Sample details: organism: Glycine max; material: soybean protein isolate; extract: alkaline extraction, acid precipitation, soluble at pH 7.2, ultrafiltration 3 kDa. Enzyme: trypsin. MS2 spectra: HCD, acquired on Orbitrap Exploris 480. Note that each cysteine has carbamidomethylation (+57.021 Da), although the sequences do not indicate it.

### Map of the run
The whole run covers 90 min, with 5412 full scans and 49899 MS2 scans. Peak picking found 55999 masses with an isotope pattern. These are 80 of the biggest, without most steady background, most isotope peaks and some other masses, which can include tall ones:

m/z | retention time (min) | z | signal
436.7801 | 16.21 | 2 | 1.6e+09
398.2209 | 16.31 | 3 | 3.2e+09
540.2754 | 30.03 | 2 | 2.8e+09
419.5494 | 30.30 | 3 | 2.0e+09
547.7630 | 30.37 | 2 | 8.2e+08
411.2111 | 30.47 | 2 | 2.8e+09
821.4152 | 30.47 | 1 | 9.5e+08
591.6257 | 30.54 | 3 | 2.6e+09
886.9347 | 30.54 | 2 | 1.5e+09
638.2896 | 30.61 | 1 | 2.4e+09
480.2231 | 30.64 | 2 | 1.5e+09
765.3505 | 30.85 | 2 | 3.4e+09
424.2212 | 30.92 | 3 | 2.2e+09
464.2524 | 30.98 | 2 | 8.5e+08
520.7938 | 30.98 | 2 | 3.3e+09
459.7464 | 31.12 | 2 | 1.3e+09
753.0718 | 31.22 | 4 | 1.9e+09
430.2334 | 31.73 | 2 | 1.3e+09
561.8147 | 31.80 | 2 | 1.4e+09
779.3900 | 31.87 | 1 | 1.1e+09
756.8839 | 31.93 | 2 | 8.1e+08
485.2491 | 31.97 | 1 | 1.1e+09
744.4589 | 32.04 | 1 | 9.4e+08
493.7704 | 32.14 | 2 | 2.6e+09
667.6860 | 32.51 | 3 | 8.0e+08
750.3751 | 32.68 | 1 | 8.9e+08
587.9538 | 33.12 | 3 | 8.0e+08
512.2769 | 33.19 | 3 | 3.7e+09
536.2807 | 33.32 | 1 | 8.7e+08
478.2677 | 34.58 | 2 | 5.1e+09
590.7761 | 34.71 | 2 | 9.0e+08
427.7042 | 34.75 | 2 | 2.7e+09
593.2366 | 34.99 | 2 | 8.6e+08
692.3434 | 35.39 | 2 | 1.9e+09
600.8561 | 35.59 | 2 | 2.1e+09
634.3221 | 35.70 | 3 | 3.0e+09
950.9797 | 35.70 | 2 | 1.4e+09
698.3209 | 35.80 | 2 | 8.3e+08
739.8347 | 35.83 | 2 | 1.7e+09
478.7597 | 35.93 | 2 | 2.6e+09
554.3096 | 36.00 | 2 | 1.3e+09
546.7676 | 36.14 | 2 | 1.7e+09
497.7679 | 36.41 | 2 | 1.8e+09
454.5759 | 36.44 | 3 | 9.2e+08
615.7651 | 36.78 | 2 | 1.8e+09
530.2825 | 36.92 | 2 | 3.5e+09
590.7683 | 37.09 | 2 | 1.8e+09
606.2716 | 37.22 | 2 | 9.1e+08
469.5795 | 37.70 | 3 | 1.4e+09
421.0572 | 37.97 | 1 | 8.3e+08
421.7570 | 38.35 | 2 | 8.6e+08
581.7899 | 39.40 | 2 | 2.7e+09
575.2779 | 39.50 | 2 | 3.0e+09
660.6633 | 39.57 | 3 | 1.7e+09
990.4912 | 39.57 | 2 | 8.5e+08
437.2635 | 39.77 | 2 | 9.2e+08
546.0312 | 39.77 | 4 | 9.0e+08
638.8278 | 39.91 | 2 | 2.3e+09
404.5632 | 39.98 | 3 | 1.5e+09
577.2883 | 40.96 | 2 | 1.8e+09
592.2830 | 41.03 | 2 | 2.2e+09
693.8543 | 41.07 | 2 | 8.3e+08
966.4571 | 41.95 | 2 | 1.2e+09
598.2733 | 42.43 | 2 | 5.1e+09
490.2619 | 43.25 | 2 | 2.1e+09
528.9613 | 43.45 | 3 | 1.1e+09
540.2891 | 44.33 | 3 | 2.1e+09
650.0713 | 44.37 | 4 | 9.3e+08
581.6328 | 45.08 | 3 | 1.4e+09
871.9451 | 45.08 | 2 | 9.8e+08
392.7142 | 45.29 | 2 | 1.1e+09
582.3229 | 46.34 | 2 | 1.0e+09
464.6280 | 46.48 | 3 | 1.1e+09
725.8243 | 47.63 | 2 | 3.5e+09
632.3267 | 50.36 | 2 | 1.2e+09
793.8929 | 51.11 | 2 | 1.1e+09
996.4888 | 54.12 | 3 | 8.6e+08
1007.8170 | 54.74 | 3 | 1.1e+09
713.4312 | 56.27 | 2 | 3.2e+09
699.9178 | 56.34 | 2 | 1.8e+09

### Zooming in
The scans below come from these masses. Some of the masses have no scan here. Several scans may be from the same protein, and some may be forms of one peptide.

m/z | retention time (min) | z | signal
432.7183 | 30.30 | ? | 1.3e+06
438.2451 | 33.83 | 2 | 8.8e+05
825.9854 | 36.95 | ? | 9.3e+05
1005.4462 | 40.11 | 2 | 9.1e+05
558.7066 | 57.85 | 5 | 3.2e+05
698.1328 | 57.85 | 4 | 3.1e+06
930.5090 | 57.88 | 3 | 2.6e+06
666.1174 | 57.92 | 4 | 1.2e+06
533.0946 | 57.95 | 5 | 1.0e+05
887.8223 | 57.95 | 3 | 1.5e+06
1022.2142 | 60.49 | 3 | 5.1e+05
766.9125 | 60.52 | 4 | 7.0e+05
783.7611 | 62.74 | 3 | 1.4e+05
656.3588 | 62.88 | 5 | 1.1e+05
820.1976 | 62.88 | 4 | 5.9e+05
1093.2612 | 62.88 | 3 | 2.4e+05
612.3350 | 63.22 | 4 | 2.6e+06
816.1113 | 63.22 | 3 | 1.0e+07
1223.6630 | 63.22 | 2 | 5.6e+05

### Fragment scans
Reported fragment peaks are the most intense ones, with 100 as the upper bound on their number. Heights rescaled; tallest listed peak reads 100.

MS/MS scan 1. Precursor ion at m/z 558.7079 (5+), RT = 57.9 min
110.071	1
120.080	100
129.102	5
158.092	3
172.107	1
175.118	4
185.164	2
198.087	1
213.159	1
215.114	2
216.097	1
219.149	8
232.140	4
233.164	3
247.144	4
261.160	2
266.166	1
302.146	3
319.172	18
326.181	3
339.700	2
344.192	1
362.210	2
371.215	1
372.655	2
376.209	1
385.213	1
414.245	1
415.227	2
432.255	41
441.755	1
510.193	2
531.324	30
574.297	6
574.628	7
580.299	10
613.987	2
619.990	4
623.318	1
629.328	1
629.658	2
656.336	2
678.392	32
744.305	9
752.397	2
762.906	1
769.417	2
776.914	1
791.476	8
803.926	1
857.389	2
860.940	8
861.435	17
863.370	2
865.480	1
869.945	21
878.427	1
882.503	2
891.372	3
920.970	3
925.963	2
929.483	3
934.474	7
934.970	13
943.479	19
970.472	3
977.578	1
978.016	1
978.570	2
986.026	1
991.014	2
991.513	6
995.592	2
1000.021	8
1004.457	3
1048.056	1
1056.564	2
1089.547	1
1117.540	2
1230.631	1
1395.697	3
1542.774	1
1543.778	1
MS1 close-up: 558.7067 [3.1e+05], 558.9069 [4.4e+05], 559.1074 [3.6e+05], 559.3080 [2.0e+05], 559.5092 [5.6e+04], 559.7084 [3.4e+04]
Fragment matches: y_1 +R = 175.118, y_2 +G = 232.140, y_3 +S = 319.172, y_4 +L = 432.255, y_5 +V = 531.324, y_5(2+) = 266.166, y_6 +F = 678.392, y_6(2+) = 339.700, y_7 +L = 791.476, b_2 +QS = 216.097, b_3 +K = 344.192, b_6 +PNT = 656.336, b_7 +I = 769.417, b_7(2+) = 385.213, b_8 +L = 882.503, b_8(2+) = 441.755, b_9 +L = 995.592, b_14(2+) = 776.914, b_16(2+) +AD = 869.945, b_16(3+) = 580.299, b_17(2+) +F = 943.479, b_17(3+) = 629.328, b_18(2+) +L = 1000.021, b_19(2+) +L = 1056.564, y_1-17 = 158.092, y_2-17 = 215.114, y_3-17 = 302.146, y_4-18 = 414.245, y_4-17 = 415.227, y_14-17 = 1543.778, b_2-18 = 198.087, b_3-18 = 326.181, b_7-17 = 752.397, b_7-18(2+) = 376.209, b_8-17 = 865.480, b_9-18 = 977.578, b_15-17(2+) = 803.926, b_16-18(2+) = 860.940, b_16-17(2+) = 861.435, b_17-18(2+) = 934.474, b_17-17(2+) = 934.970, b_18-18(2+) = 991.014, b_18-17(2+) = 991.513, b_19-17(2+) = 1048.056, internal VL-28 = 185.164, internal VL = 213.159, internal FV-28 = 219.149, internal FL-28 = 233.164, internal FV = 247.144, internal FL = 261.160, Imm-H = 110.071, Imm-F = 120.080, b_17(3+) 13C = 629.658
Possible identities:
  QSKPNTILLPHHADADFLLFVLSGR	confident, 99%

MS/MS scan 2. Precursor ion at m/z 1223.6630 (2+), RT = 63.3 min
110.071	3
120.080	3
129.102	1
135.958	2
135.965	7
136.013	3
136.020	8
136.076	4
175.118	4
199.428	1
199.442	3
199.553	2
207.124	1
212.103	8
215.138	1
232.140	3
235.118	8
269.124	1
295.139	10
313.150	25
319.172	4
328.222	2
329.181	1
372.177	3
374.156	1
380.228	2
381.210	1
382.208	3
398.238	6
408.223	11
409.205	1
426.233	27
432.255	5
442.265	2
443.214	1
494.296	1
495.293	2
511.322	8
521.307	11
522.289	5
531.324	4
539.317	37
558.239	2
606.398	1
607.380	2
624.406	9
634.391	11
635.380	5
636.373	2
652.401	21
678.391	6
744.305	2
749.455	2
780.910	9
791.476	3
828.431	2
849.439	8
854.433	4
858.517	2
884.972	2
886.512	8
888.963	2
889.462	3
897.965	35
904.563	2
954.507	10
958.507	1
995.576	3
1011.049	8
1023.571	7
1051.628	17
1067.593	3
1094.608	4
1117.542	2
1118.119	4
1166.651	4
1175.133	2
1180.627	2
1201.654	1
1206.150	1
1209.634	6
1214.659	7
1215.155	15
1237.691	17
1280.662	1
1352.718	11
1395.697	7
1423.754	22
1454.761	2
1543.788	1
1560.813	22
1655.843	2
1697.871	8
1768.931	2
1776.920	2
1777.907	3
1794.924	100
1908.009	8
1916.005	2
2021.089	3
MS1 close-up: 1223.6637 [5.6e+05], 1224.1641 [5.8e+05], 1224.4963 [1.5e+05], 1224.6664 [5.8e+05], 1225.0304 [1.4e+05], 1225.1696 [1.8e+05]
Relative to scan 1, this peptide measures about 343.19 Da lighter. Shared peaks include that scan's y_1, y_2, y_3, y_4, y_5, y_6 and y_7. Shifted by that mass, divided by the ion's charge: that scan's b_6 to 313.150 (b_3 here), b_7 to 426.233 (b_4 here), b_8 to 539.317 (b_5 here), b_9 to 652.401 (b_6 here), b_18(2+) to 828.431 (b_15(2+) here).
Fragment matches: y_1 +R = 175.118, y_2 +G = 232.140, y_3 +S = 319.172, y_4 +L = 432.255, y_5 +V = 531.324, y_6 +F = 678.391, y_7 +L = 791.476, y_8 +L = 904.563, y_9 +F = 1051.628, y_10 +D = 1166.651, y_11 +A = 1237.691, y_12 +D = 1352.718, y_13 +A = 1423.754, y_14 +H = 1560.813, y_14(2+) = 780.910, y_15 +H = 1697.871, y_15(2+) = 849.439, y_16 +P = 1794.924, y_16(2+) = 897.965, y_17 +L = 1908.009, y_17(2+) = 954.507, y_18 +L = 2021.089, y_18(2+) = 1011.049, y_19(2+) +I = 1067.593, y_20(2+) +T = 1118.119, y_21(2+) +N = 1175.133, b_2 +PN = 212.103, b_3 +T = 313.150, b_4 +I = 426.233, b_5 +L = 539.317, b_6 +L = 652.401, b_7 +P = 749.455, b_8 +H = 886.512, b_9 +H = 1023.571, b_10 +A = 1094.608, b_11 +D = 1209.634, b_12 +A = 1280.662, b_13 +D = 1395.697, b_15 +FL = 1655.843, b_15(2+) = 828.431, b_16 +L = 1768.931, b_16(2+) = 884.972, b_17 +F = 1916.005, b_17(2+) = 958.507, y_14-17 = 1543.788, y_16-18 = 1776.920, y_16-17 = 1777.907, y_16-18(2+) = 888.963, b_3-18 = 295.139, b_4-18 = 408.223, b_4-17 = 409.205, b_5-18 = 521.307, b_5-17 = 522.289, b_6-18 = 634.391, b_6-17 = 635.380, a_4 = 398.238, a_5 = 511.322, a_6 = 624.406, a_8 = 858.517, a_9 = 995.576, precursor-18(2+) = 1214.659, precursor-17(2+) = 1215.155, internal PH-28 = 207.124, internal TI = 215.138, internal PH = 235.118, internal TIL = 328.222, internal NTI = 329.181, internal PHH = 372.177, internal NTIL = 442.265, internal PHHA = 443.214, internal PHHAD = 558.239, Imm-H = 110.071, Imm-F = 120.080, y_16-18(2+) 13C = 889.462
Possible identities:
  PNTILLPHHADADFLLFVLSGR	confident, 99%

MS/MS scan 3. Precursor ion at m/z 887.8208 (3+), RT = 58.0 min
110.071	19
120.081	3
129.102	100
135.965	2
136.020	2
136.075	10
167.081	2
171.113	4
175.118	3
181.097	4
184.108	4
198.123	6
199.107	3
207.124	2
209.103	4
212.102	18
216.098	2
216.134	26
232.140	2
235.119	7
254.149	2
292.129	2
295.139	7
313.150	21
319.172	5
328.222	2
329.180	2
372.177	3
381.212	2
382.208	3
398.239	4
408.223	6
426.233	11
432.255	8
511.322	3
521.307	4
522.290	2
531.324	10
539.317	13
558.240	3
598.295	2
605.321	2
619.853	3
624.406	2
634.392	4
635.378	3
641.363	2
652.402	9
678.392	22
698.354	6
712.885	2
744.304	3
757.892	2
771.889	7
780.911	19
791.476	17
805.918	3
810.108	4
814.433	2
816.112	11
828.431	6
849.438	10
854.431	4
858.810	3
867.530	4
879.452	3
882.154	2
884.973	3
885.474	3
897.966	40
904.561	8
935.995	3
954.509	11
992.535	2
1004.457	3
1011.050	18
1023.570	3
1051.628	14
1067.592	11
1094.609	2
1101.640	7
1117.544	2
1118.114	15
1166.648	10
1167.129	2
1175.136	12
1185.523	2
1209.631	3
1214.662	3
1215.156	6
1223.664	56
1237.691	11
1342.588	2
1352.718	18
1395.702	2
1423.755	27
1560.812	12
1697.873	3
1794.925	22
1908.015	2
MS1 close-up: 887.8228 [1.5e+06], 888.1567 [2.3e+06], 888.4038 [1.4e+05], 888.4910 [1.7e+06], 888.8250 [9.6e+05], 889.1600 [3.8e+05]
Compared with scan 1, this peptide measures about 128.06 Da lighter. Shared peaks include that scan's y_1, y_2, y_3, y_4, y_5, y_6 and y_7. Shifted by that mass, divided by the ion's charge: that scan's b_3 to 216.134 (b_2 here), b_7 to 641.363 (b_6 here), b_9 to 867.530 (b_8 here), b_14(2+) to 712.885 (b_13(2+) here), b_16(2+) to 805.918 (b_15(2+) here).
Fragment matches: y_1 +R = 175.118, y_2 +G = 232.140, y_3 +S = 319.172, y_4 +L = 432.255, y_5 +V = 531.324, y_6 +F = 678.392, y_7 +L = 791.476, y_8 +L = 904.561, y_9 +F = 1051.628, y_10 +D = 1166.648, y_11 +A = 1237.691, y_12 +D = 1352.718, y_13 +A = 1423.755, y_14 +H = 1560.812, y_14(2+) = 780.911, y_15 +H = 1697.873, y_15(2+) = 849.438, y_16 +P = 1794.925, y_16(2+) = 897.966, y_17 +L = 1908.015, y_17(2+) = 954.509, y_18(2+) +L = 1011.050, y_19(2+) +I = 1067.592, y_20(2+) +T = 1118.114, y_21(2+) +N = 1175.136, y_22(2+) +P = 1223.664, y_22(3+) = 816.112, y_23(3+) +K = 858.810, b_2 +SK = 216.134, b_6 = 641.363, b_8 +LL = 867.530, b_10 +PH = 1101.640, b_11(2+) +H = 619.853, b_13(2+) +AD = 712.885, b_15(2+) +AD = 805.918, b_16(2+) +F = 879.452, b_17(2+) +L = 935.995, b_18(2+) +L = 992.535, y_22-18(2+) = 1214.662, y_22-17(2+) = 1215.156, b_2-18 = 198.123, b_2-17 = 199.107, internal PN-28 = 184.108, internal PH-28 = 207.124, internal HA = 209.103, internal PN = 212.102, internal NT = 216.098, internal PH = 235.119, internal PNT-18 = 295.139, internal PNT = 313.150, internal TIL = 328.222, internal NTI = 329.180, internal PHH = 372.177, internal PNTI = 426.233, internal PNTIL = 539.317, internal PHHAD = 558.240, internal PNTILL = 652.402, Imm-H = 110.071, Imm-F = 120.081
Possible identities:
  SKPNTILLPHHADADFLLFVLSGR	confident, 99%

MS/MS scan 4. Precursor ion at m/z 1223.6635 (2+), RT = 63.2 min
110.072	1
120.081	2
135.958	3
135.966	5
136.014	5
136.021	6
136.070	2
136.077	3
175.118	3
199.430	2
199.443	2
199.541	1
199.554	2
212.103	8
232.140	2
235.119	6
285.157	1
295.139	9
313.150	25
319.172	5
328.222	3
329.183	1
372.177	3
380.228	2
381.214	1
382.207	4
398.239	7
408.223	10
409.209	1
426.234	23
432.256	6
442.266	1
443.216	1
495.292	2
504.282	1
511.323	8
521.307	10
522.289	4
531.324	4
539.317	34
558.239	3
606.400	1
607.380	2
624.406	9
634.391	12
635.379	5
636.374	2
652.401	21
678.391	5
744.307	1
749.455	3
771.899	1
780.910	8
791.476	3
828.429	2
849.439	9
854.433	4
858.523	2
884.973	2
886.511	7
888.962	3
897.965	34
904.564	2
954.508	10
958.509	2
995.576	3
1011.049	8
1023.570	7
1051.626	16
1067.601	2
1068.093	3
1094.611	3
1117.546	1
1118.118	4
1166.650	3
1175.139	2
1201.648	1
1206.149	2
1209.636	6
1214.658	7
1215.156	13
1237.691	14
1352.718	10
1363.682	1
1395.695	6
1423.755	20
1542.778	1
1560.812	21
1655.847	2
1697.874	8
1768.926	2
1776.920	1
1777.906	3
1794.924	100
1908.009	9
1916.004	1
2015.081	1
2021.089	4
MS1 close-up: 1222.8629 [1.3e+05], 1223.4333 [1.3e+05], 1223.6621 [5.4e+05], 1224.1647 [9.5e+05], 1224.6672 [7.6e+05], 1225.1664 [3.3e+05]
The same precursor as scan 2 and at about the same time. The peaks in common include scan 2's y_16(2+), y_17, y_17(2+), y_18, y_18(2+), y_19(2+), y_20(2+) and y_21(2+).
Fragment matches: y_1 +R = 175.118, y_2 +G = 232.140, y_3 +S = 319.172, y_4 +L = 432.256, y_5 +V = 531.324, y_6 +F = 678.391, y_7 +L = 791.476, y_8 +L = 904.564, y_9 +F = 1051.626, y_10 +D = 1166.650, y_11 +A = 1237.691, y_12 +D = 1352.718, y_13 +A = 1423.755, y_14 +H = 1560.812, y_14(2+) = 780.910, y_15 +H = 1697.874, y_15(2+) = 849.439, y_16 +P = 1794.924, y_16(2+) = 897.965, y_17 +L = 1908.009, y_17(2+) = 954.508, y_18 +L = 2021.089, y_18(2+) = 1011.049, y_19(2+) +I = 1067.601, y_20(2+) +T = 1118.118, y_21(2+) +N = 1175.139, b_2 +PN = 212.103, b_3 +T = 313.150, b_4 +I = 426.234, b_5 +L = 539.317, b_6 +L = 652.401, b_7 +P = 749.455, b_8 +H = 886.511, b_9 +H = 1023.570, b_10 +A = 1094.611, b_11 +D = 1209.636, b_13 +AD = 1395.695, b_14 +F = 1542.778, b_15 +L = 1655.847, b_15(2+) = 828.429, b_16 +L = 1768.926, b_16(2+) = 884.973, b_17 +F = 1916.004, b_17(2+) = 958.509, b_18 +V = 2015.081, y_16-18 = 1776.920, y_16-17 = 1777.906, y_16-18(2+) = 888.962, b_3-18 = 295.139, b_4-18 = 408.223, b_4-17 = 409.209, b_5-18 = 521.307, b_5-17 = 522.289, b_6-18 = 634.391, b_6-17 = 635.379, a_3 = 285.157, a_4 = 398.239, a_5 = 511.323, a_6 = 624.406, a_8 = 858.523, a_9 = 995.576, precursor-18(2+) = 1214.658, precursor-17(2+) = 1215.156, internal PH = 235.119, internal TIL = 328.222, internal NTI = 329.183, internal PHH = 372.177, internal NTIL = 442.266, internal PHHA = 443.216, internal PHHAD = 558.239, Imm-H = 110.072, Imm-F = 120.081, y_19(2+) 13C = 1068.093
Possible identities:
  PNTILLPHHADADFLLFVLSGR	confident, 99%

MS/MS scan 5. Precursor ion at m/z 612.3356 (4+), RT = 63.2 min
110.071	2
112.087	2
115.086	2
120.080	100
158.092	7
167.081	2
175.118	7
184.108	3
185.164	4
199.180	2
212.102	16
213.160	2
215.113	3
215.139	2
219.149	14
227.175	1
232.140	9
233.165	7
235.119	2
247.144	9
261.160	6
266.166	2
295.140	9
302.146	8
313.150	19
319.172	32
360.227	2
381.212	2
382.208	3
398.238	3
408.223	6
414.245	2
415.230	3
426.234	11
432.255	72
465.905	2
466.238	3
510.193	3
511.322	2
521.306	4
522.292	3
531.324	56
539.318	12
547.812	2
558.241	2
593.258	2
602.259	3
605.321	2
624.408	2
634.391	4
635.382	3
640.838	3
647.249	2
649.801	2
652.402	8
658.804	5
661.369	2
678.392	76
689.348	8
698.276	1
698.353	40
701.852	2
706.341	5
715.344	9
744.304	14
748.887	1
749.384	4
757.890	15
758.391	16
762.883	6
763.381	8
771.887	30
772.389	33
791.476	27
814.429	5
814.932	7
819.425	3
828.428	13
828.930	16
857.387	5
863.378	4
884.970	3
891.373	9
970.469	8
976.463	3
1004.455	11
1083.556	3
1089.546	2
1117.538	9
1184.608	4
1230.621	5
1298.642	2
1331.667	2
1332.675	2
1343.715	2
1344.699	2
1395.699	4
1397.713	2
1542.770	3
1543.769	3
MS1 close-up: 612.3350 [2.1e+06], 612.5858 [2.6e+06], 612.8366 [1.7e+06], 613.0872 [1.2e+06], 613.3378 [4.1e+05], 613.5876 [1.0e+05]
Same neutral mass as scan 4, at another charge and at about the same time. Recurring here: that scan's b_16(2+), y_1, y_2, y_3, y_4, y_5, y_6 and y_7.
Fragment matches: y_1 +R = 175.118, y_2 +G = 232.140, y_3 +S = 319.172, y_4 +L = 432.255, y_5 +V = 531.324, y_5(2+) = 266.166, y_6 +F = 678.392, y_7 +L = 791.476, b_2 +PN = 212.102, b_3 +T = 313.150, b_4 +I = 426.234, b_5 +L = 539.318, b_6 +L = 652.402, b_10(2+) = 547.812, b_11(2+) +D = 605.321, b_12(2+) +A = 640.838, b_13 +D = 1395.699, b_13(2+) = 698.353, b_13(3+) = 465.905, b_14 +F = 1542.770, b_14(2+) = 771.887, b_15(2+) +L = 828.428, b_16(2+) +L = 884.970, y_1-17 = 158.092, y_2-17 = 215.113, y_3-17 = 302.146, y_4-18 = 414.245, y_4-17 = 415.230, y_6-17 = 661.369, b_3-18 = 295.140, b_4-18 = 408.223, b_5-18 = 521.306, b_5-17 = 522.292, b_6-18 = 634.391, b_13-18(2+) = 689.348, b_14-18(2+) = 762.883, b_14-17(2+) = 763.381, b_15-18(2+) = 819.425, a_2 = 184.108, a_4 = 398.238, a_5 = 511.322, a_6 = 624.408, internal VL-28 = 185.164, internal IL-28 = 199.180, internal VL = 213.160, internal TI = 215.139, internal FV-28 = 219.149, internal IL = 227.175, internal FL-28 = 233.165, internal PH = 235.119, internal FV = 247.144, internal FL = 261.160, internal LFV = 360.227, internal PHHAD = 558.241, Imm-H = 110.071, Imm-R-17 = 112.087, Imm-F = 120.080, b_13(3+) 13C = 466.238, b_14(2+) 13C = 772.389, b_15(2+) 13C = 828.930, b_14 13C = 1543.769
Possible identities:
  PNTILLPHHADADFLLFVLSGR	confident, 99%

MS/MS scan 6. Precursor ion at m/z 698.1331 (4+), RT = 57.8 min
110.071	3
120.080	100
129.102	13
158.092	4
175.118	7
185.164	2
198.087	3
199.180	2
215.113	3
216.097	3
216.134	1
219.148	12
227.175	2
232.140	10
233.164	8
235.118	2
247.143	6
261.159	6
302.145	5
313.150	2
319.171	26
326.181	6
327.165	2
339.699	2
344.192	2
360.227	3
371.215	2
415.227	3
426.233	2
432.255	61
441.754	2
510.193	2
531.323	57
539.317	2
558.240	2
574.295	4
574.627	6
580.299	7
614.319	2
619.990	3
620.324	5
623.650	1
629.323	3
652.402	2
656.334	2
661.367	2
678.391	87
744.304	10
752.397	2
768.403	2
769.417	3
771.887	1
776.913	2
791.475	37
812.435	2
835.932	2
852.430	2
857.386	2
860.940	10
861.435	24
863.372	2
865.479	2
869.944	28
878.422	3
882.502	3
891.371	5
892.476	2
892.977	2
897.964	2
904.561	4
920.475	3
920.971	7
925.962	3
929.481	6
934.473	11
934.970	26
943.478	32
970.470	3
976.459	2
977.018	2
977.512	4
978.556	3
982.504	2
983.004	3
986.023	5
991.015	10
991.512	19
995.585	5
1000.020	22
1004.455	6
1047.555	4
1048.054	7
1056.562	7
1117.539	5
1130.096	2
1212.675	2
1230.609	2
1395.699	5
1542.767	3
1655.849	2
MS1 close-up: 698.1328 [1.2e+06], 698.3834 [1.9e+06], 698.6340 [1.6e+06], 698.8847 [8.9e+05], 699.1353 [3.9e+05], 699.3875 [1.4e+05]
The same neutral mass as scan 1, at another charge and at about the same time. Shared peaks include that scan's y_1, y_2, y_3, y_4, y_5, y_6, y_6(2+) and y_7.
Fragment matches: y_1 +R = 175.118, y_2 +G = 232.140, y_3 +S = 319.171, y_4 +L = 432.255, y_5 +V = 531.323, y_6 +F = 678.391, y_6(2+) = 339.699, y_7 +L = 791.475, y_8 +L = 904.561, y_16(2+) = 897.964, b_2 +QS = 216.097, b_3 +K = 344.192, b_6 +PNT = 656.334, b_7 +I = 769.417, b_8 +L = 882.502, b_8(2+) = 441.754, b_9 +L = 995.585, b_14(2+) = 776.913, b_15(2+) +A = 812.435, b_16(2+) +D = 869.944, b_16(3+) = 580.299, b_17(2+) +F = 943.478, b_17(3+) = 629.323, b_18(2+) +L = 1000.020, b_19(2+) +L = 1056.562, b_20(2+) +F = 1130.096, y_1-17 = 158.092, y_2-17 = 215.113, y_3-17 = 302.145, y_4-17 = 415.227, y_6-17 = 661.367, b_2-18 = 198.087, b_3-18 = 326.181, b_3-17 = 327.165, b_7-17 = 752.397, b_8-17 = 865.479, b_9-17 = 978.556, b_11-17 = 1212.675, b_14-17(2+) = 768.403, b_16-18(2+) = 860.940, b_16-17(2+) = 861.435, b_17-18(2+) = 934.473, b_17-17(2+) = 934.970, b_18-18(2+) = 991.015, b_18-17(2+) = 991.512, b_19-18(2+) = 1047.555, b_19-17(2+) = 1048.054, internal IL-28 = 199.180, internal SK = 216.134, internal FV-28 = 219.148, internal IL = 227.175, internal FL-28 = 233.164, internal PH = 235.118, internal FV = 247.143, internal FL = 261.159, internal PNT = 313.150, internal LFV = 360.227, internal PNTI = 426.233, internal PNTIL = 539.317, internal PHHAD = 558.240, internal PNTILL = 652.402, Imm-H = 110.071, Imm-F = 120.080
Possible identities:
  QSKPNTILLPHHADADFLLFVLSGR	confident, 99%

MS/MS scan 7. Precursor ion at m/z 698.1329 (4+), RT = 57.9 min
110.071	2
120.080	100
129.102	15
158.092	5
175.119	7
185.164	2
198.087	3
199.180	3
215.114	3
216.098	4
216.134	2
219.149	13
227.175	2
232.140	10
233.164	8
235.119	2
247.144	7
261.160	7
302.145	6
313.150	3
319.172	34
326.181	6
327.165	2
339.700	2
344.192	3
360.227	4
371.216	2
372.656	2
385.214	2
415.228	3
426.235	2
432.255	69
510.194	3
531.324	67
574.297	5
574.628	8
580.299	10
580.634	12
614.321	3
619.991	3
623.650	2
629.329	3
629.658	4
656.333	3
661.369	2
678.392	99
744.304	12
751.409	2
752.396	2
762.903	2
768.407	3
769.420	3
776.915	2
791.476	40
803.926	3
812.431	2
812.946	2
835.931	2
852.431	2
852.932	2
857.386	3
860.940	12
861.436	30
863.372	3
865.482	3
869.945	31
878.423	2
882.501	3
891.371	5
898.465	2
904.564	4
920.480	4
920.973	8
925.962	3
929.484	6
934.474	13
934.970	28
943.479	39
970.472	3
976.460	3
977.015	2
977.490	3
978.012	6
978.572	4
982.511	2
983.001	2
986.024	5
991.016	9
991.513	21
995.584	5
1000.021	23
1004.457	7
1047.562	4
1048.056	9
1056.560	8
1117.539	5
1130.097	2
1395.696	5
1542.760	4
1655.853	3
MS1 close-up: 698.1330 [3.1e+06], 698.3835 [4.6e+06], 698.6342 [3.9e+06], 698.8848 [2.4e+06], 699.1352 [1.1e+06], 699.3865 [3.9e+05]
The same neutral mass as scan 1, in a different charge state and at about the same time. Shared peaks include scan 1's y_1, y_2, y_3, y_4, y_5, y_6, y_6(2+) and y_7.
Fragment matches: y_1 +R = 175.119, y_2 +G = 232.140, y_3 +S = 319.172, y_4 +L = 432.255, y_5 +V = 531.324, y_6 +F = 678.392, y_6(2+) = 339.700, y_7 +L = 791.476, y_8 +L = 904.564, b_2 +QS = 216.098, b_3 +K = 344.192, b_6 +PNT = 656.333, b_7 +I = 769.420, b_7(2+) = 385.214, b_8 +L = 882.501, b_9 +L = 995.584, b_14(2+) = 776.915, b_15(2+) +A = 812.431, b_16(2+) +D = 869.945, b_16(3+) = 580.299, b_17(2+) +F = 943.479, b_18(2+) +L = 1000.021, b_19(2+) +L = 1056.560, b_20(2+) +F = 1130.097, y_1-17 = 158.092, y_2-17 = 215.114, y_3-17 = 302.145, y_4-17 = 415.228, y_6-17 = 661.369, b_2-18 = 198.087, b_3-18 = 326.181, b_3-17 = 327.165, b_7-18 = 751.409, b_7-17 = 752.396, b_8-17 = 865.482, b_14-17(2+) = 768.407, b_15-17(2+) = 803.926, b_16-18(2+) = 860.940, b_16-17(2+) = 861.436, b_17-18(2+) = 934.474, b_17-17(2+) = 934.970, b_18-18(2+) = 991.016, b_18-17(2+) = 991.513, b_19-18(2+) = 1047.562, b_19-17(2+) = 1048.056, internal IL-28 = 199.180, internal SK = 216.134, internal FV-28 = 219.149, internal IL = 227.175, internal FL-28 = 233.164, internal PH = 235.119, internal FV = 247.144, internal FL = 261.160, internal PNT = 313.150, internal LFV = 360.227, internal PNTI = 426.235, Imm-H = 110.071, Imm-F = 120.080, b_16(3+) 13C = 580.634
Possible identities:
  QSKPNTILLPHHADADFLLFVLSGR	confident, 99%

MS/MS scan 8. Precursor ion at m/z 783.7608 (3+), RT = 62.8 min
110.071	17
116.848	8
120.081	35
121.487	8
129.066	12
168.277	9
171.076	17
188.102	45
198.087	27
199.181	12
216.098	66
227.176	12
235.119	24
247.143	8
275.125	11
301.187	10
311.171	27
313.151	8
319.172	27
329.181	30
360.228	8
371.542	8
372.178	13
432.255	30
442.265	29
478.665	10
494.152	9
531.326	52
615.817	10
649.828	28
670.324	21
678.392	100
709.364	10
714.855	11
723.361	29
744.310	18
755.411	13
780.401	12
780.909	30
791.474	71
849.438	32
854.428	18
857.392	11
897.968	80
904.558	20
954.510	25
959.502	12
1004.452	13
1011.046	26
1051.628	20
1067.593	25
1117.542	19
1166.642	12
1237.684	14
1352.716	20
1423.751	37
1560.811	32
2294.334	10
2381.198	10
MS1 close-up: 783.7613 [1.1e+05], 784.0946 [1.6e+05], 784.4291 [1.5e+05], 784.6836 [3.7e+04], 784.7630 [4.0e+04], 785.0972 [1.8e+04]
Against scan 2, this peptide measures about 97.05 Da lighter. Recurring here: scan 2's y_13, y_14, y_14(2+), y_15(2+), y_16(2+), y_17(2+), y_18(2+) and y_19(2+). Shifted by that mass: that scan's b_3 to 216.098 (b_2 here), b_4 to 329.181 (b_3 here), b_5 to 442.265 (b_4 here).
Fragment matches: y_3 +SGR = 319.172, y_4 +L = 432.255, y_5 +V = 531.326, y_6 +F = 678.392, y_7 +L = 791.474, y_8 +L = 904.558, y_9 +F = 1051.628, y_10 +D = 1166.642, y_11 +A = 1237.684, y_12 +D = 1352.716, y_13 +A = 1423.751, y_14 +H = 1560.811, y_14(2+) = 780.909, y_15(2+) +H = 849.438, y_16(2+) +P = 897.968, y_17(2+) +L = 954.510, y_18(2+) +L = 1011.046, y_19(2+) +I = 1067.593, b_2 +NT = 216.098, b_3 +I = 329.181, b_4 +L = 442.265, b_12(2+) = 649.828, b_13(2+) +F = 723.361, b_17(2+) = 959.502, b_2-18 = 198.087, b_3-18 = 311.171, b_13-17(2+) = 714.855, a_2 = 188.102, a_3 = 301.187, internal IL-28 = 199.181, internal IL = 227.176, internal PH = 235.119, internal FV = 247.143, internal HH = 275.125, internal LFV = 360.228, internal PHH = 372.178, Imm-H = 110.071, Imm-F = 120.081
Possible identities:
  NTILLPHHADADFLLFVLSGR	confident, 99%

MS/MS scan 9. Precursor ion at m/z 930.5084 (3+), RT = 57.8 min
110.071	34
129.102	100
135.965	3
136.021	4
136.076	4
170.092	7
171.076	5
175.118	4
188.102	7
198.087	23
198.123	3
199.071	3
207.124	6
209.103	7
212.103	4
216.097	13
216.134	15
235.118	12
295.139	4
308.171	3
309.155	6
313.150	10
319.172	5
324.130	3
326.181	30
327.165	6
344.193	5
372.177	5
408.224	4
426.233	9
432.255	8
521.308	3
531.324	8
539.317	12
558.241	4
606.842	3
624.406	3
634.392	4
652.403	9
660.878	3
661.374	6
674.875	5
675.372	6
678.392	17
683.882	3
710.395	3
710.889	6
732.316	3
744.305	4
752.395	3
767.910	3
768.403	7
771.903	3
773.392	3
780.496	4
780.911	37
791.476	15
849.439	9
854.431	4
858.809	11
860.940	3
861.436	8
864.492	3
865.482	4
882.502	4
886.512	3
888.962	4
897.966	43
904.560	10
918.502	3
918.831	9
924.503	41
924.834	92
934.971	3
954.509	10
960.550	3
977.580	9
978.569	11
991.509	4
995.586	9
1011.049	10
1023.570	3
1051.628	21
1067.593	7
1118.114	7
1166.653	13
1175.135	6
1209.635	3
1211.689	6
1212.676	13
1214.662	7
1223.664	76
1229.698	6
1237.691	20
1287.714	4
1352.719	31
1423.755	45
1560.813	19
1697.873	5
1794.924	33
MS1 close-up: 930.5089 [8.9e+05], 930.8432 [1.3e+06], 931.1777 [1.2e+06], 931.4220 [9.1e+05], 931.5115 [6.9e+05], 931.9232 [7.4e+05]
The same neutral mass as scan 6, in a different charge state and at about the same time. Shared peaks include that scan's y_1, y_3, y_4, y_5, y_6, y_7, y_8 and y_16(2+).
Fragment matches: y_1 +R = 175.118, y_3 +SG = 319.172, y_4 +L = 432.255, y_5 +V = 531.324, y_6 +F = 678.392, y_7 +L = 791.476, y_8 +L = 904.560, y_9 +F = 1051.628, y_10 +D = 1166.653, y_11 +A = 1237.691, y_12 +D = 1352.719, y_13 +A = 1423.755, y_14 +H = 1560.813, y_14(2+) = 780.911, y_15 +H = 1697.873, y_15(2+) = 849.439, y_16 +P = 1794.924, y_16(2+) = 897.966, y_17(2+) +L = 954.509, y_18(2+) +L = 1011.049, y_19(2+) +I = 1067.593, y_20(2+) +T = 1118.114, y_21(2+) +N = 1175.135, y_22(2+) +P = 1223.664, y_23(2+) +K = 1287.714, y_23(3+) = 858.809, b_2 +QS = 216.097, b_3 +K = 344.193, b_8 = 882.502, b_9 +L = 995.586, b_11 +PH = 1229.698, b_12(2+) +H = 683.882, y_14-18(2+) = 771.903, y_16-18(2+) = 888.962, y_22-18(2+) = 1214.662, b_2-18 = 198.087, b_2-17 = 199.071, b_3-18 = 326.181, b_3-17 = 327.165, b_7-17 = 752.395, b_8-18 = 864.492, b_8-17 = 865.482, b_9-18 = 977.580, b_9-17 = 978.569, b_11-18 = 1211.689, b_11-17 = 1212.676, b_11-17(2+) = 606.842, b_12-18(2+) = 674.875, b_12-17(2+) = 675.372, b_13-18(2+) = 710.395, b_13-17(2+) = 710.889, b_14-18(2+) = 767.910, b_14-17(2+) = 768.403, b_16-18(2+) = 860.940, b_16-17(2+) = 861.436, b_17-17(2+) = 934.971, b_18-17(2+) = 991.509, a_2 = 188.102, precursor-18(3+) = 924.503, precursor-17(3+) = 924.834, internal SK-18 = 198.123, internal PH-28 = 207.124, internal HA = 209.103, internal PN = 212.103, internal SK = 216.134, internal PH = 235.118, internal PNT-18 = 295.139, internal PNT = 313.150, internal HAD = 324.130, internal PHH = 372.177, internal PNTI = 426.233, internal FLLF = 521.308, internal PNTIL = 539.317, internal PHHAD = 558.241, internal PNTILL = 652.403, Imm-H = 110.071
Possible identities:
  QSKPNTILLPHHADADFLLFVLSGR	confident, 99%

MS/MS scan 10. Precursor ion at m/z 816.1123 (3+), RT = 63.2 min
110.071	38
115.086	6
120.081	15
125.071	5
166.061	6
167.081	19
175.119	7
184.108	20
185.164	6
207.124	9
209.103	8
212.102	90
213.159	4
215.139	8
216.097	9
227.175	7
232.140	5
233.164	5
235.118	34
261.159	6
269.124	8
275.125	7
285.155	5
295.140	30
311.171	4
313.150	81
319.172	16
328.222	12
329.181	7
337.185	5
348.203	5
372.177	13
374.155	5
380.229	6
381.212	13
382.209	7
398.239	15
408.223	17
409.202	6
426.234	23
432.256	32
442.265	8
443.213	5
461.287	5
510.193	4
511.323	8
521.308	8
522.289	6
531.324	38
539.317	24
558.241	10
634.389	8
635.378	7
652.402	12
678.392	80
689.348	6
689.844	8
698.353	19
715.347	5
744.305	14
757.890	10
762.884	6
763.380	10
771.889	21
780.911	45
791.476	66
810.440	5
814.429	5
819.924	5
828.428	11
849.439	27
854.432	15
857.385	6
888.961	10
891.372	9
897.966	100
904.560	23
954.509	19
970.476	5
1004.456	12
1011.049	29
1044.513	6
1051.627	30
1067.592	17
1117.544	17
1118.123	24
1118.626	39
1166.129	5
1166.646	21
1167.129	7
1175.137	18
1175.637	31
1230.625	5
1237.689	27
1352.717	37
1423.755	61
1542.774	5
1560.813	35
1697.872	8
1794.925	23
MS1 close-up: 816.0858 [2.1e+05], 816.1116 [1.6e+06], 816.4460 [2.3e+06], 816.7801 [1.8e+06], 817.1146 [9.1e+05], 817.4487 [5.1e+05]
Same neutral mass as scan 5, at another charge and at about the same time. Recurring here: that scan's b_15(2+), y_1, y_2, y_3, y_4, y_5, y_6 and y_7.
Fragment matches: y_1 +R = 175.119, y_2 +G = 232.140, y_3 +S = 319.172, y_4 +L = 432.256, y_5 +V = 531.324, y_6 +F = 678.392, y_7 +L = 791.476, y_8 +L = 904.560, y_9 +F = 1051.627, y_10 +D = 1166.646, y_11 +A = 1237.689, y_12 +D = 1352.717, y_13 +A = 1423.755, y_14 +H = 1560.813, y_14(2+) = 780.911, y_15 +H = 1697.872, y_15(2+) = 849.439, y_16 +P = 1794.925, y_16(2+) = 897.966, y_17(2+) +L = 954.509, y_18(2+) +L = 1011.049, y_19(2+) +I = 1067.592, y_20(2+) +T = 1118.123, y_21(2+) +N = 1175.137, b_2 +PN = 212.102, b_3 +T = 313.150, b_4 +I = 426.234, b_5 +L = 539.317, b_6 +L = 652.402, b_13(2+) = 698.353, b_14 +F = 1542.774, b_14(2+) = 771.889, b_15(2+) +L = 828.428, y_16-18(2+) = 888.961, y_21-18(2+) = 1166.129, b_3-18 = 295.140, b_4-18 = 408.223, b_5-18 = 521.308, b_5-17 = 522.289, b_6-18 = 634.389, b_6-17 = 635.378, b_13-18(2+) = 689.348, b_13-17(2+) = 689.844, b_14-18(2+) = 762.884, b_14-17(2+) = 763.380, b_15-17(2+) = 819.924, a_2 = 184.108, a_3 = 285.155, a_4 = 398.239, a_5 = 511.323, precursor-17(3+) = 810.440, internal VL-28 = 185.164, internal PH-28 = 207.124, internal HA = 209.103, internal VL = 213.159, internal TI = 215.139, internal NT = 216.097, internal IL = 227.175, internal FL-28 = 233.164, internal PH = 235.118, internal FL = 261.159, internal HH = 275.125, internal NTI-18 = 311.171, internal TIL = 328.222, internal NTI = 329.181, internal LPH = 348.203, internal PHH = 372.177, internal NTIL = 442.265, internal PHHA = 443.213, internal LLPH = 461.287, internal PHHAD = 558.241, Imm-H = 110.071, Imm-F = 120.081, y_20(2+) 13C = 1118.626, y_21(2+) 13C = 1175.637
Possible identities:
  PNTILLPHHADADFLLFVLSGR	confident, 99%

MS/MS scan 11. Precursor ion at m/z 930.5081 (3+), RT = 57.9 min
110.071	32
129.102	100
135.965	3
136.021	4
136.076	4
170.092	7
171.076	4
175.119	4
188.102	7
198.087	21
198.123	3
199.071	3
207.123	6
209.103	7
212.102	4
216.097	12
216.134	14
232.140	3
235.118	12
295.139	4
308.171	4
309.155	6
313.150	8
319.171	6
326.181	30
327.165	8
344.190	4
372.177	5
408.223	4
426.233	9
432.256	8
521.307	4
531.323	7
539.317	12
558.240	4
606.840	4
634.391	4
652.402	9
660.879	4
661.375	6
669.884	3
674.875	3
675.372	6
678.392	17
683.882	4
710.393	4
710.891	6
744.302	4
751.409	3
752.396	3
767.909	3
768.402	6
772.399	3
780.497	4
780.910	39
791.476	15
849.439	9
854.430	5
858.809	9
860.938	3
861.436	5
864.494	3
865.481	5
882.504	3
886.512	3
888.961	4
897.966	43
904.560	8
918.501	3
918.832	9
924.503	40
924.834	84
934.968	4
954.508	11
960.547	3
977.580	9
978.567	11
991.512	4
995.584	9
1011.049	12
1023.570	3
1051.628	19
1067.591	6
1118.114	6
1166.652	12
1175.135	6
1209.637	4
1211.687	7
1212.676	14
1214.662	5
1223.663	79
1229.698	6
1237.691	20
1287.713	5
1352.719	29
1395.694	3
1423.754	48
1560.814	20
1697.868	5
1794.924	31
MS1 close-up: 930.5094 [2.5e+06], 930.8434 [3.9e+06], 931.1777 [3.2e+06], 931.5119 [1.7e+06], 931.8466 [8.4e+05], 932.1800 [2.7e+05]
The same neutral mass as scan 7, in a different charge state and at about the same time. Shared peaks include scan 7's y_1, y_2, y_3, y_4, y_5, y_6, y_7 and y_8.
Fragment matches: y_1 +R = 175.119, y_2 +G = 232.140, y_3 +S = 319.171, y_4 +L = 432.256, y_5 +V = 531.323, y_6 +F = 678.392, y_7 +L = 791.476, y_8 +L = 904.560, y_9 +F = 1051.628, y_10 +D = 1166.652, y_11 +A = 1237.691, y_12 +D = 1352.719, y_13 +A = 1423.754, y_14 +H = 1560.814, y_14(2+) = 780.910, y_15 +H = 1697.868, y_15(2+) = 849.439, y_16 +P = 1794.924, y_16(2+) = 897.966, y_17(2+) +L = 954.508, y_18(2+) +L = 1011.049, y_19(2+) +I = 1067.591, y_20(2+) +T = 1118.114, y_21(2+) +N = 1175.135, y_22(2+) +P = 1223.663, y_23(2+) +K = 1287.713, y_23(3+) = 858.809, b_2 +QS = 216.097, b_3 +K = 344.190, b_8 = 882.504, b_9 +L = 995.584, b_11 +PH = 1229.698, b_12(2+) +H = 683.882, y_14-17(2+) = 772.399, y_16-18(2+) = 888.961, y_22-18(2+) = 1214.662, b_2-18 = 198.087, b_2-17 = 199.071, b_3-18 = 326.181, b_3-17 = 327.165, b_7-18 = 751.409, b_7-17 = 752.396, b_8-18 = 864.494, b_8-17 = 865.481, b_9-18 = 977.580, b_9-17 = 978.567, b_11-18 = 1211.687, b_11-17 = 1212.676, b_11-17(2+) = 606.840, b_12-18(2+) = 674.875, b_12-17(2+) = 675.372, b_13-18(2+) = 710.393, b_13-17(2+) = 710.891, b_14-18(2+) = 767.909, b_14-17(2+) = 768.402, b_16-18(2+) = 860.938, b_16-17(2+) = 861.436, b_17-17(2+) = 934.968, b_18-17(2+) = 991.512, a_2 = 188.102, precursor-18(3+) = 924.503, precursor-17(3+) = 924.834, internal SK-18 = 198.123, internal PH-28 = 207.123, internal HA = 209.103, internal PN = 212.102, internal SK = 216.134, internal PH = 235.118, internal PNT-18 = 295.139, internal PNT = 313.150, internal PHH = 372.177, internal PNTI = 426.233, internal FLLF = 521.307, internal PNTIL = 539.317, internal PHHAD = 558.240, internal PNTILL = 652.402, Imm-H = 110.071
Possible identities:
  QSKPNTILLPHHADADFLLFVLSGR	confident, 99%

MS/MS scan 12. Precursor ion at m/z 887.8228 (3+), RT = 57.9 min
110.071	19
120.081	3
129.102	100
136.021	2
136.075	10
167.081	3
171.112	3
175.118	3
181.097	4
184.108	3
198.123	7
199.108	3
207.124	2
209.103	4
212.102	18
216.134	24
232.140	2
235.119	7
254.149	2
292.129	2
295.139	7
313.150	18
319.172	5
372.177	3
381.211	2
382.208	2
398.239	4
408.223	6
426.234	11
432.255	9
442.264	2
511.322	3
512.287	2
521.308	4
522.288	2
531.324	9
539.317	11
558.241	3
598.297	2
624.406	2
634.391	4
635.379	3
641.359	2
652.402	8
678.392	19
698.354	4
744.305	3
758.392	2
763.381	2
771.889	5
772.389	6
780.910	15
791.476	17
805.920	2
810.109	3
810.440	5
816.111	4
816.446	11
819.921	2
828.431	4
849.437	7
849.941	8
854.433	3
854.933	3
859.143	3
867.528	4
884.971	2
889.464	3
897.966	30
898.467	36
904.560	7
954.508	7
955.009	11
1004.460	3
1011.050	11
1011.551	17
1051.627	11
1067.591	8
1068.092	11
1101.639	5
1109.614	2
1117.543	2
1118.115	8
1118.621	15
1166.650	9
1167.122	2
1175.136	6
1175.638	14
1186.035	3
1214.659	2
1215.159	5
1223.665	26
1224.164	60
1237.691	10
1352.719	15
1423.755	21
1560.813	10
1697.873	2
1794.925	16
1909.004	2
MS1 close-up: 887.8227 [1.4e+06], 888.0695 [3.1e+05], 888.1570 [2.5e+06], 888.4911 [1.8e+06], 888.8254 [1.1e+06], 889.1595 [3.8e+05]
Same precursor as scan 3 and at about the same time. The peaks in common include that scan's y_16(2+), y_17(2+), y_18(2+), y_19(2+), y_20(2+), y_21(2+), y_22(2+) and y_22(3+).
Fragment matches: y_1 +R = 175.118, y_2 +G = 232.140, y_3 +S = 319.172, y_4 +L = 432.255, y_5 +V = 531.324, y_6 +F = 678.392, y_7 +L = 791.476, y_8 +L = 904.560, y_9 +F = 1051.627, y_10 +D = 1166.650, y_11 +A = 1237.691, y_12 +D = 1352.719, y_13 +A = 1423.755, y_14 +H = 1560.813, y_14(2+) = 780.910, y_15 +H = 1697.873, y_15(2+) = 849.437, y_16 +P = 1794.925, y_16(2+) = 897.966, y_17(2+) +L = 954.508, y_18(2+) +L = 1011.050, y_19(2+) +I = 1067.591, y_20(2+) +T = 1118.115, y_21(2+) +N = 1175.136, y_22(2+) +P = 1223.665, y_22(3+) = 816.111, b_2 +SK = 216.134, b_6 = 641.359, b_8 +LL = 867.528, b_10 +PH = 1101.639, b_15(2+) = 805.920, y_22-18(2+) = 1214.659, y_22-17(2+) = 1215.159, b_2-18 = 198.123, b_2-17 = 199.108, internal PN-28 = 184.108, internal PH-28 = 207.124, internal HA = 209.103, internal PN = 212.102, internal PH = 235.119, internal PNT-18 = 295.139, internal PNT = 313.150, internal PHH = 372.177, internal PNTI = 426.234, internal NTIL = 442.264, internal FLLF = 521.308, internal PNTIL = 539.317, internal PHHAD = 558.241, internal PNTILL = 652.402, Imm-H = 110.071, Imm-F = 120.081, y_22(3+) 13C = 816.446, y_15(2+) 13C = 849.941, y_16(2+) 13C = 898.467, y_17(2+) 13C = 955.009, y_18(2+) 13C = 1011.551, y_19(2+) 13C = 1068.092, y_20(2+) 13C = 1118.621, y_21(2+) 13C = 1175.638, y_22(2+) 13C = 1224.164
Possible identities:
  SKPNTILLPHHADADFLLFVLSGR	confident, 99%

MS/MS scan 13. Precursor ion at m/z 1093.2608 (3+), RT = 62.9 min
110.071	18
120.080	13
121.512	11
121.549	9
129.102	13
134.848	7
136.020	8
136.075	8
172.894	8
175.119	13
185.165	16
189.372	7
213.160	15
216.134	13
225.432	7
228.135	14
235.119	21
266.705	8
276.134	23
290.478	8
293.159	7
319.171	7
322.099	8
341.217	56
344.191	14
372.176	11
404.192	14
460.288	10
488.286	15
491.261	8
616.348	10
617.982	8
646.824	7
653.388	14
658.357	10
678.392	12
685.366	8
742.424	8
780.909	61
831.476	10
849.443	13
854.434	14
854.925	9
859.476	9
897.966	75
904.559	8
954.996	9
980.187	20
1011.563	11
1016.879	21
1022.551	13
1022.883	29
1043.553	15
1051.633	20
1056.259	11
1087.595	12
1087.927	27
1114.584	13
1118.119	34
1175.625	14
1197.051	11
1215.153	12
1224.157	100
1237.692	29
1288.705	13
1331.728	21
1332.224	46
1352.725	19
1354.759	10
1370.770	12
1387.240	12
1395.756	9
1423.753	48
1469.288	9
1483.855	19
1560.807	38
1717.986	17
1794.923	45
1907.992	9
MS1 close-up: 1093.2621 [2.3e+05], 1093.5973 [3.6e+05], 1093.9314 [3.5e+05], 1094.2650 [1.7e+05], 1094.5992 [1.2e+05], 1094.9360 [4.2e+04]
Against scan 9, the neutral mass is about 488.26 Da heavier. Recurring here: that scan's y_12, y_13, y_14, y_14(2+), y_15(2+), y_16, y_16(2+) and y_20(2+). Moved by the same mass: scan 9's b_8 to 1370.770 (b_12 here), b_9 to 1483.855 (b_13 here), b_11 to 1717.986 (b_15 here).
Fragment matches: y_1 +R = 175.119, y_3 +SG = 319.171, y_6 +FVL = 678.392, y_8 +LL = 904.559, y_9 +F = 1051.633, y_11 +AD = 1237.692, y_12 +D = 1352.725, y_13 +A = 1423.753, y_14 +H = 1560.807, y_14(2+) = 780.909, y_15(2+) +H = 849.443, y_16 +P = 1794.923, y_16(2+) = 897.966, y_17 +L = 1907.992, y_20(2+) +TIL = 1118.119, y_21(2+) +N[+0.9840] = 1175.625, y_22(2+) +P = 1224.157, y_24(2+) +SK = 1331.728, y_25(2+) +Q = 1395.756, y_26(2+) +F = 1469.288, y_27(3+) +Q = 1022.551, b_2 +IV = 213.160, b_3 +Q = 341.217, b_4 +F = 488.286, b_5 +Q = 616.348, b_7 +SK = 831.476, b_9 +PN[+0.9840] = 1043.553, b_12 +TIL = 1370.770, b_13 +L = 1483.855, b_13(2+) = 742.424, b_15 +PH = 1717.986, b_15(2+) = 859.476, y_22-18(2+) = 1215.153, y_25-17(2+) = 1387.240, b_6-18 = 685.366, a_2 = 185.165, a_4 = 460.288, precursor-17(3+) = 1087.595, internal SK = 216.134, internal VQ = 228.135, internal PH = 235.119, internal QF = 276.134, internal QSK = 344.191, internal PHH = 372.176, internal QFQ = 404.192, internal FQSK = 491.261, internal PN[+0.9840]TILL = 653.388, Imm-H = 110.071, Imm-F = 120.080, y_27(3+) 13C = 1022.883, precursor-17(3+) 13C = 1087.927, y_24(2+) 13C = 1332.224
Possible identities:
  IVQFQSKPN[+0.9840]TILLPHHADADFLLFVLSGR	confident, 99%

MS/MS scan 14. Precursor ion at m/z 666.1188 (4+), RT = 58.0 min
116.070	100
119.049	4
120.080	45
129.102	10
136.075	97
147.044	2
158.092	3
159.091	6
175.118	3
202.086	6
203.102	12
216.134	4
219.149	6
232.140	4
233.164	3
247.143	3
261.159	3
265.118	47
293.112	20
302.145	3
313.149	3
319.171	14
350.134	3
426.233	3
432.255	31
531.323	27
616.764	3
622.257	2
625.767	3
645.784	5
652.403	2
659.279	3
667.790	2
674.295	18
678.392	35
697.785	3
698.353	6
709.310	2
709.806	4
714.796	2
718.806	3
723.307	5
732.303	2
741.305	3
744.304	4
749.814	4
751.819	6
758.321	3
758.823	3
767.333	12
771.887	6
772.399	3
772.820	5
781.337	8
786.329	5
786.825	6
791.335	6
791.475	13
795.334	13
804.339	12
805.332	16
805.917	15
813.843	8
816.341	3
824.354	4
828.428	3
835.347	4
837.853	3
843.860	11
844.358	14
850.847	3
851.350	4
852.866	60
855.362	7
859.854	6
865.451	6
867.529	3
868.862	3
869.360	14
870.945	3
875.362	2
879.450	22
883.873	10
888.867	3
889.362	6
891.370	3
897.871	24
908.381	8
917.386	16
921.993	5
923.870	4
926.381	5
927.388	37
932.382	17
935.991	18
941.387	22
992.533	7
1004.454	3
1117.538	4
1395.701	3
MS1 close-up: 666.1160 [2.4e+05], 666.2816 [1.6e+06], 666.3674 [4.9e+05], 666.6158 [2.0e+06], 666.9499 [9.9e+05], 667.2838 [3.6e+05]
Same neutral mass as scan 12, in a different charge state and at about the same time. The peaks in common include that scan's b_15(2+), y_1, y_2, y_3, y_4, y_5, y_6 and y_7.
Fragment matches: y_1 +R = 175.118, y_2 +G = 232.140, y_3 +S = 319.171, y_4 +L = 432.255, y_5 +V = 531.323, y_6 +F = 678.392, y_7 +L = 791.475, b_2 +SK = 216.134, b_8 = 867.529, b_15(2+) = 805.917, b_16(2+) +F = 879.450, b_17(2+) +L = 935.991, b_18(2+) +L = 992.533, y_1-17 = 158.092, y_3-17 = 302.145, y_14-17(2+) = 772.399, internal PNT = 313.149, internal PNTI = 426.233, internal PNTILL = 652.403, Imm-F = 120.080
Possible identities:
  SKPNTILLPHHADADFLLFVLSGR	probable, 90%

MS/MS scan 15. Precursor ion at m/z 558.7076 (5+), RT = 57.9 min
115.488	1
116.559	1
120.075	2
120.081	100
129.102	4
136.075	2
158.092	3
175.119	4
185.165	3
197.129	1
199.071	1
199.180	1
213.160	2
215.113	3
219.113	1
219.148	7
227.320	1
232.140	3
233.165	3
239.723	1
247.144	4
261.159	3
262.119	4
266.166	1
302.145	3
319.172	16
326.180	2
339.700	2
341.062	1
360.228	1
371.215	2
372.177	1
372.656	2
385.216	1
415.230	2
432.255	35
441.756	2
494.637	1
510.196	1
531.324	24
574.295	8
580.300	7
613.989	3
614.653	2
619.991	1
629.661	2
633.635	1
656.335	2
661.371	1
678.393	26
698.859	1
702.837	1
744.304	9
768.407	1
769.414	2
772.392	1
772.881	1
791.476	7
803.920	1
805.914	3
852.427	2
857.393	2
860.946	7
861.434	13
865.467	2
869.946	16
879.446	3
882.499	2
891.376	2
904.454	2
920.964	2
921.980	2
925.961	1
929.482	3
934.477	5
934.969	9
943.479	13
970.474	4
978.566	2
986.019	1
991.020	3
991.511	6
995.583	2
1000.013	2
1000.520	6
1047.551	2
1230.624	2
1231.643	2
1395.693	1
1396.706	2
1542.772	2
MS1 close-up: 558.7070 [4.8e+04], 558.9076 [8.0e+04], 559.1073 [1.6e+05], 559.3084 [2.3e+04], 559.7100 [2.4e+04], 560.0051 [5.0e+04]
Same neutral mass as scan 11, at another charge and at about the same time. Recurring here: that scan's b_9, y_1, y_2, y_3, y_4, y_5, y_6 and y_7.
Fragment matches: y_1 +R = 175.119, y_2 +G = 232.140, y_3 +S = 319.172, y_4 +L = 432.255, y_5 +V = 531.324, y_5(2+) = 266.166, y_6 +F = 678.393, y_6(2+) = 339.700, y_7 +L = 791.476, b_6 = 656.335, b_7 +I = 769.414, b_7(2+) = 385.216, b_8 +L = 882.499, b_8(2+) = 441.756, b_9 +L = 995.583, b_16(2+) = 869.946, b_16(3+) = 580.300, b_17(2+) +F = 943.479, b_18(2+) +L = 1000.013, y_1-17 = 158.092, y_2-17 = 215.113, y_3-17 = 302.145, y_4-17 = 415.230, y_6-17 = 661.371, y_14-17(2+) = 772.392, b_2-17 = 199.071, b_3-18 = 326.180, b_9-17 = 978.566, b_14-17(2+) = 768.407, b_15-17(2+) = 803.920, b_16-18(2+) = 860.946, b_16-17(2+) = 861.434, b_17-18(2+) = 934.477, b_17-17(2+) = 934.969, b_18-18(2+) = 991.020, b_18-17(2+) = 991.511, b_19-18(2+) = 1047.551, internal VL-28 = 185.165, internal VL = 213.160, internal FV-28 = 219.148, internal FL-28 = 233.165, internal FV = 247.144, internal FL = 261.159, internal LFV = 360.228, internal PHH = 372.177, Imm-F = 120.081
Possible identities:
  QSKPNTILLPHHADADFLLFVLSGR	confident, 99%

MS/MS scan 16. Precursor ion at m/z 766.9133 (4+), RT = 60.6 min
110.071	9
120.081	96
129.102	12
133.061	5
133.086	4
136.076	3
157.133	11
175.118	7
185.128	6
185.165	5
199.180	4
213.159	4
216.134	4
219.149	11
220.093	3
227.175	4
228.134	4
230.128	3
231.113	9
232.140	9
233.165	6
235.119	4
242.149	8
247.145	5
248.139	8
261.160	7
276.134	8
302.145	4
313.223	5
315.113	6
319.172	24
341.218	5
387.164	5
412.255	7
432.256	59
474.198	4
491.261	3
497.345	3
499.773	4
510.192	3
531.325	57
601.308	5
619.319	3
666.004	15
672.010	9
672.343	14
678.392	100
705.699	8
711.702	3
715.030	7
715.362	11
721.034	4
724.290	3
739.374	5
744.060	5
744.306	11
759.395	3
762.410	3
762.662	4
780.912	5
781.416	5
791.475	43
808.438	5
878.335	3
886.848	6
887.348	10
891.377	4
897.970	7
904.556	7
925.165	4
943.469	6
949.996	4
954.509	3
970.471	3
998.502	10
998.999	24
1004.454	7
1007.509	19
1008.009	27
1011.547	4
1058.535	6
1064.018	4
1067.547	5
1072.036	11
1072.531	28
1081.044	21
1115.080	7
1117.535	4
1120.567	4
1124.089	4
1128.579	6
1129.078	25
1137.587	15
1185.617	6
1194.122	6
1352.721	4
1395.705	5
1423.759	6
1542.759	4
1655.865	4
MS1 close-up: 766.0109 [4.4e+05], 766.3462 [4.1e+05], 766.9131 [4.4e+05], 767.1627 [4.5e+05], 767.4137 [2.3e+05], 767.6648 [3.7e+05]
Relative to scan 9, this peptide measures about 275.12 Da heavier. The peaks in common include that scan's y_6, y_7, y_8, y_12, y_13, y_14(2+), y_16(2+) and y_17(2+). Shifted by that mass: scan 9's b_3 to 619.319 (b_5 here).
Fragment matches: y_1 +R = 175.118, y_2 +G = 232.140, y_3 +S = 319.172, y_4 +L = 432.256, y_5 +V = 531.325, y_6 +F = 678.392, y_7 +L = 791.475, y_8 +L = 904.556, y_12 = 1352.721, y_13 +A = 1423.759, y_14(2+) +H = 780.912, y_16(2+) +PH = 897.970, y_17(2+) +L = 954.509, b_2 +QF = 276.134, b_5 +QSK = 619.319, b_17(2+) = 949.996, b_18(2+) +D = 1007.509, b_18(3+) = 672.010, b_19(2+) +F = 1081.044, b_19(3+) = 721.034, b_20(2+) +L = 1137.587, b_21(2+) +L = 1194.122, y_3-17 = 302.145, b_3-17 = 387.164, b_4-17 = 474.198, b_5-18 = 601.308, b_18-18(2+) = 998.502, b_18-17(2+) = 998.999, b_19-18(2+) = 1072.036, b_19-17(2+) = 1072.531, b_20-18(2+) = 1128.579, b_20-17(2+) = 1129.078, b_21-17(2+) = 1185.617, a_2 = 248.139, precursor-18(4+) = 762.410, precursor-17(4+) = 762.662, internal VL-28 = 185.165, internal IL-28 = 199.180, internal VL = 213.159, internal SK = 216.134, internal FV-28 = 219.149, internal IL = 227.175, internal FL-28 = 233.165, internal PH = 235.119, internal FV = 247.145, internal FL = 261.160, internal FQSK = 491.261, Imm-H = 110.071, Imm-F = 120.081, b_18(3+) 13C = 672.343, y_14(2+) 13C = 781.416, b_18(2+) 13C = 1008.009
Possible identities:
  QFQSKPNTILLPHHADADFLLFVLSGR	confident, 99%

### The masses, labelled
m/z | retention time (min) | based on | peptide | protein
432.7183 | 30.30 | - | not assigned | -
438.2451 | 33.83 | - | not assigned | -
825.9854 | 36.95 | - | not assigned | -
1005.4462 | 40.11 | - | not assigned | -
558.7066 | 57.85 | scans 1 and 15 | QSKPNTILLPHHADADFLLFVLSGR | CG-4
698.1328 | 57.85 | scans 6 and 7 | QSKPNTILLPHHADADFLLFVLSGR | CG-4
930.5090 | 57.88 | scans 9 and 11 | QSKPNTILLPHHADADFLLFVLSGR | CG-4
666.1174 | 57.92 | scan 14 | SKPNTILLPHHADADFLLFVLSGR | CG-4
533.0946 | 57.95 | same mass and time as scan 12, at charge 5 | SKPNTILLPHHADADFLLFVLSGR | CG-4
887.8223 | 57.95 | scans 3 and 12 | SKPNTILLPHHADADFLLFVLSGR | CG-4
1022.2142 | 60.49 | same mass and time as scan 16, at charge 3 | QFQSKPNTILLPHHADADFLLFVLSGR | CG-4
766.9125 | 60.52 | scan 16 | QFQSKPNTILLPHHADADFLLFVLSGR | CG-4
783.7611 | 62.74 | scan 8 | NTILLPHHADADFLLFVLSGR | CG-4
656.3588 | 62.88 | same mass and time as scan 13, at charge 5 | IVQFQSKPN[+0.9840]TILLPHHADADFLLFVLSGR | CG-4
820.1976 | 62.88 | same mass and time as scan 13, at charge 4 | IVQFQSKPN[+0.9840]TILLPHHADADFLLFVLSGR | CG-4
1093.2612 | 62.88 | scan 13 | IVQFQSKPN[+0.9840]TILLPHHADADFLLFVLSGR | CG-4
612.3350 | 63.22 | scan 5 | PNTILLPHHADADFLLFVLSGR | CG-4
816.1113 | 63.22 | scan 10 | PNTILLPHHADADFLLFVLSGR | CG-4
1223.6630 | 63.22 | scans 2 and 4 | PNTILLPHHADADFLLFVLSGR | CG-4

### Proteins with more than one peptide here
- Scans 1, 2, 3, 4, 5, 6, 7, 8, 9, 10, 11, 12, 13, 14, 15 and 16: 6 peptides of Beta-conglycinin beta subunit 2 (CG-4, F7J077). These scans cover residues 74-102 of its 439 residues.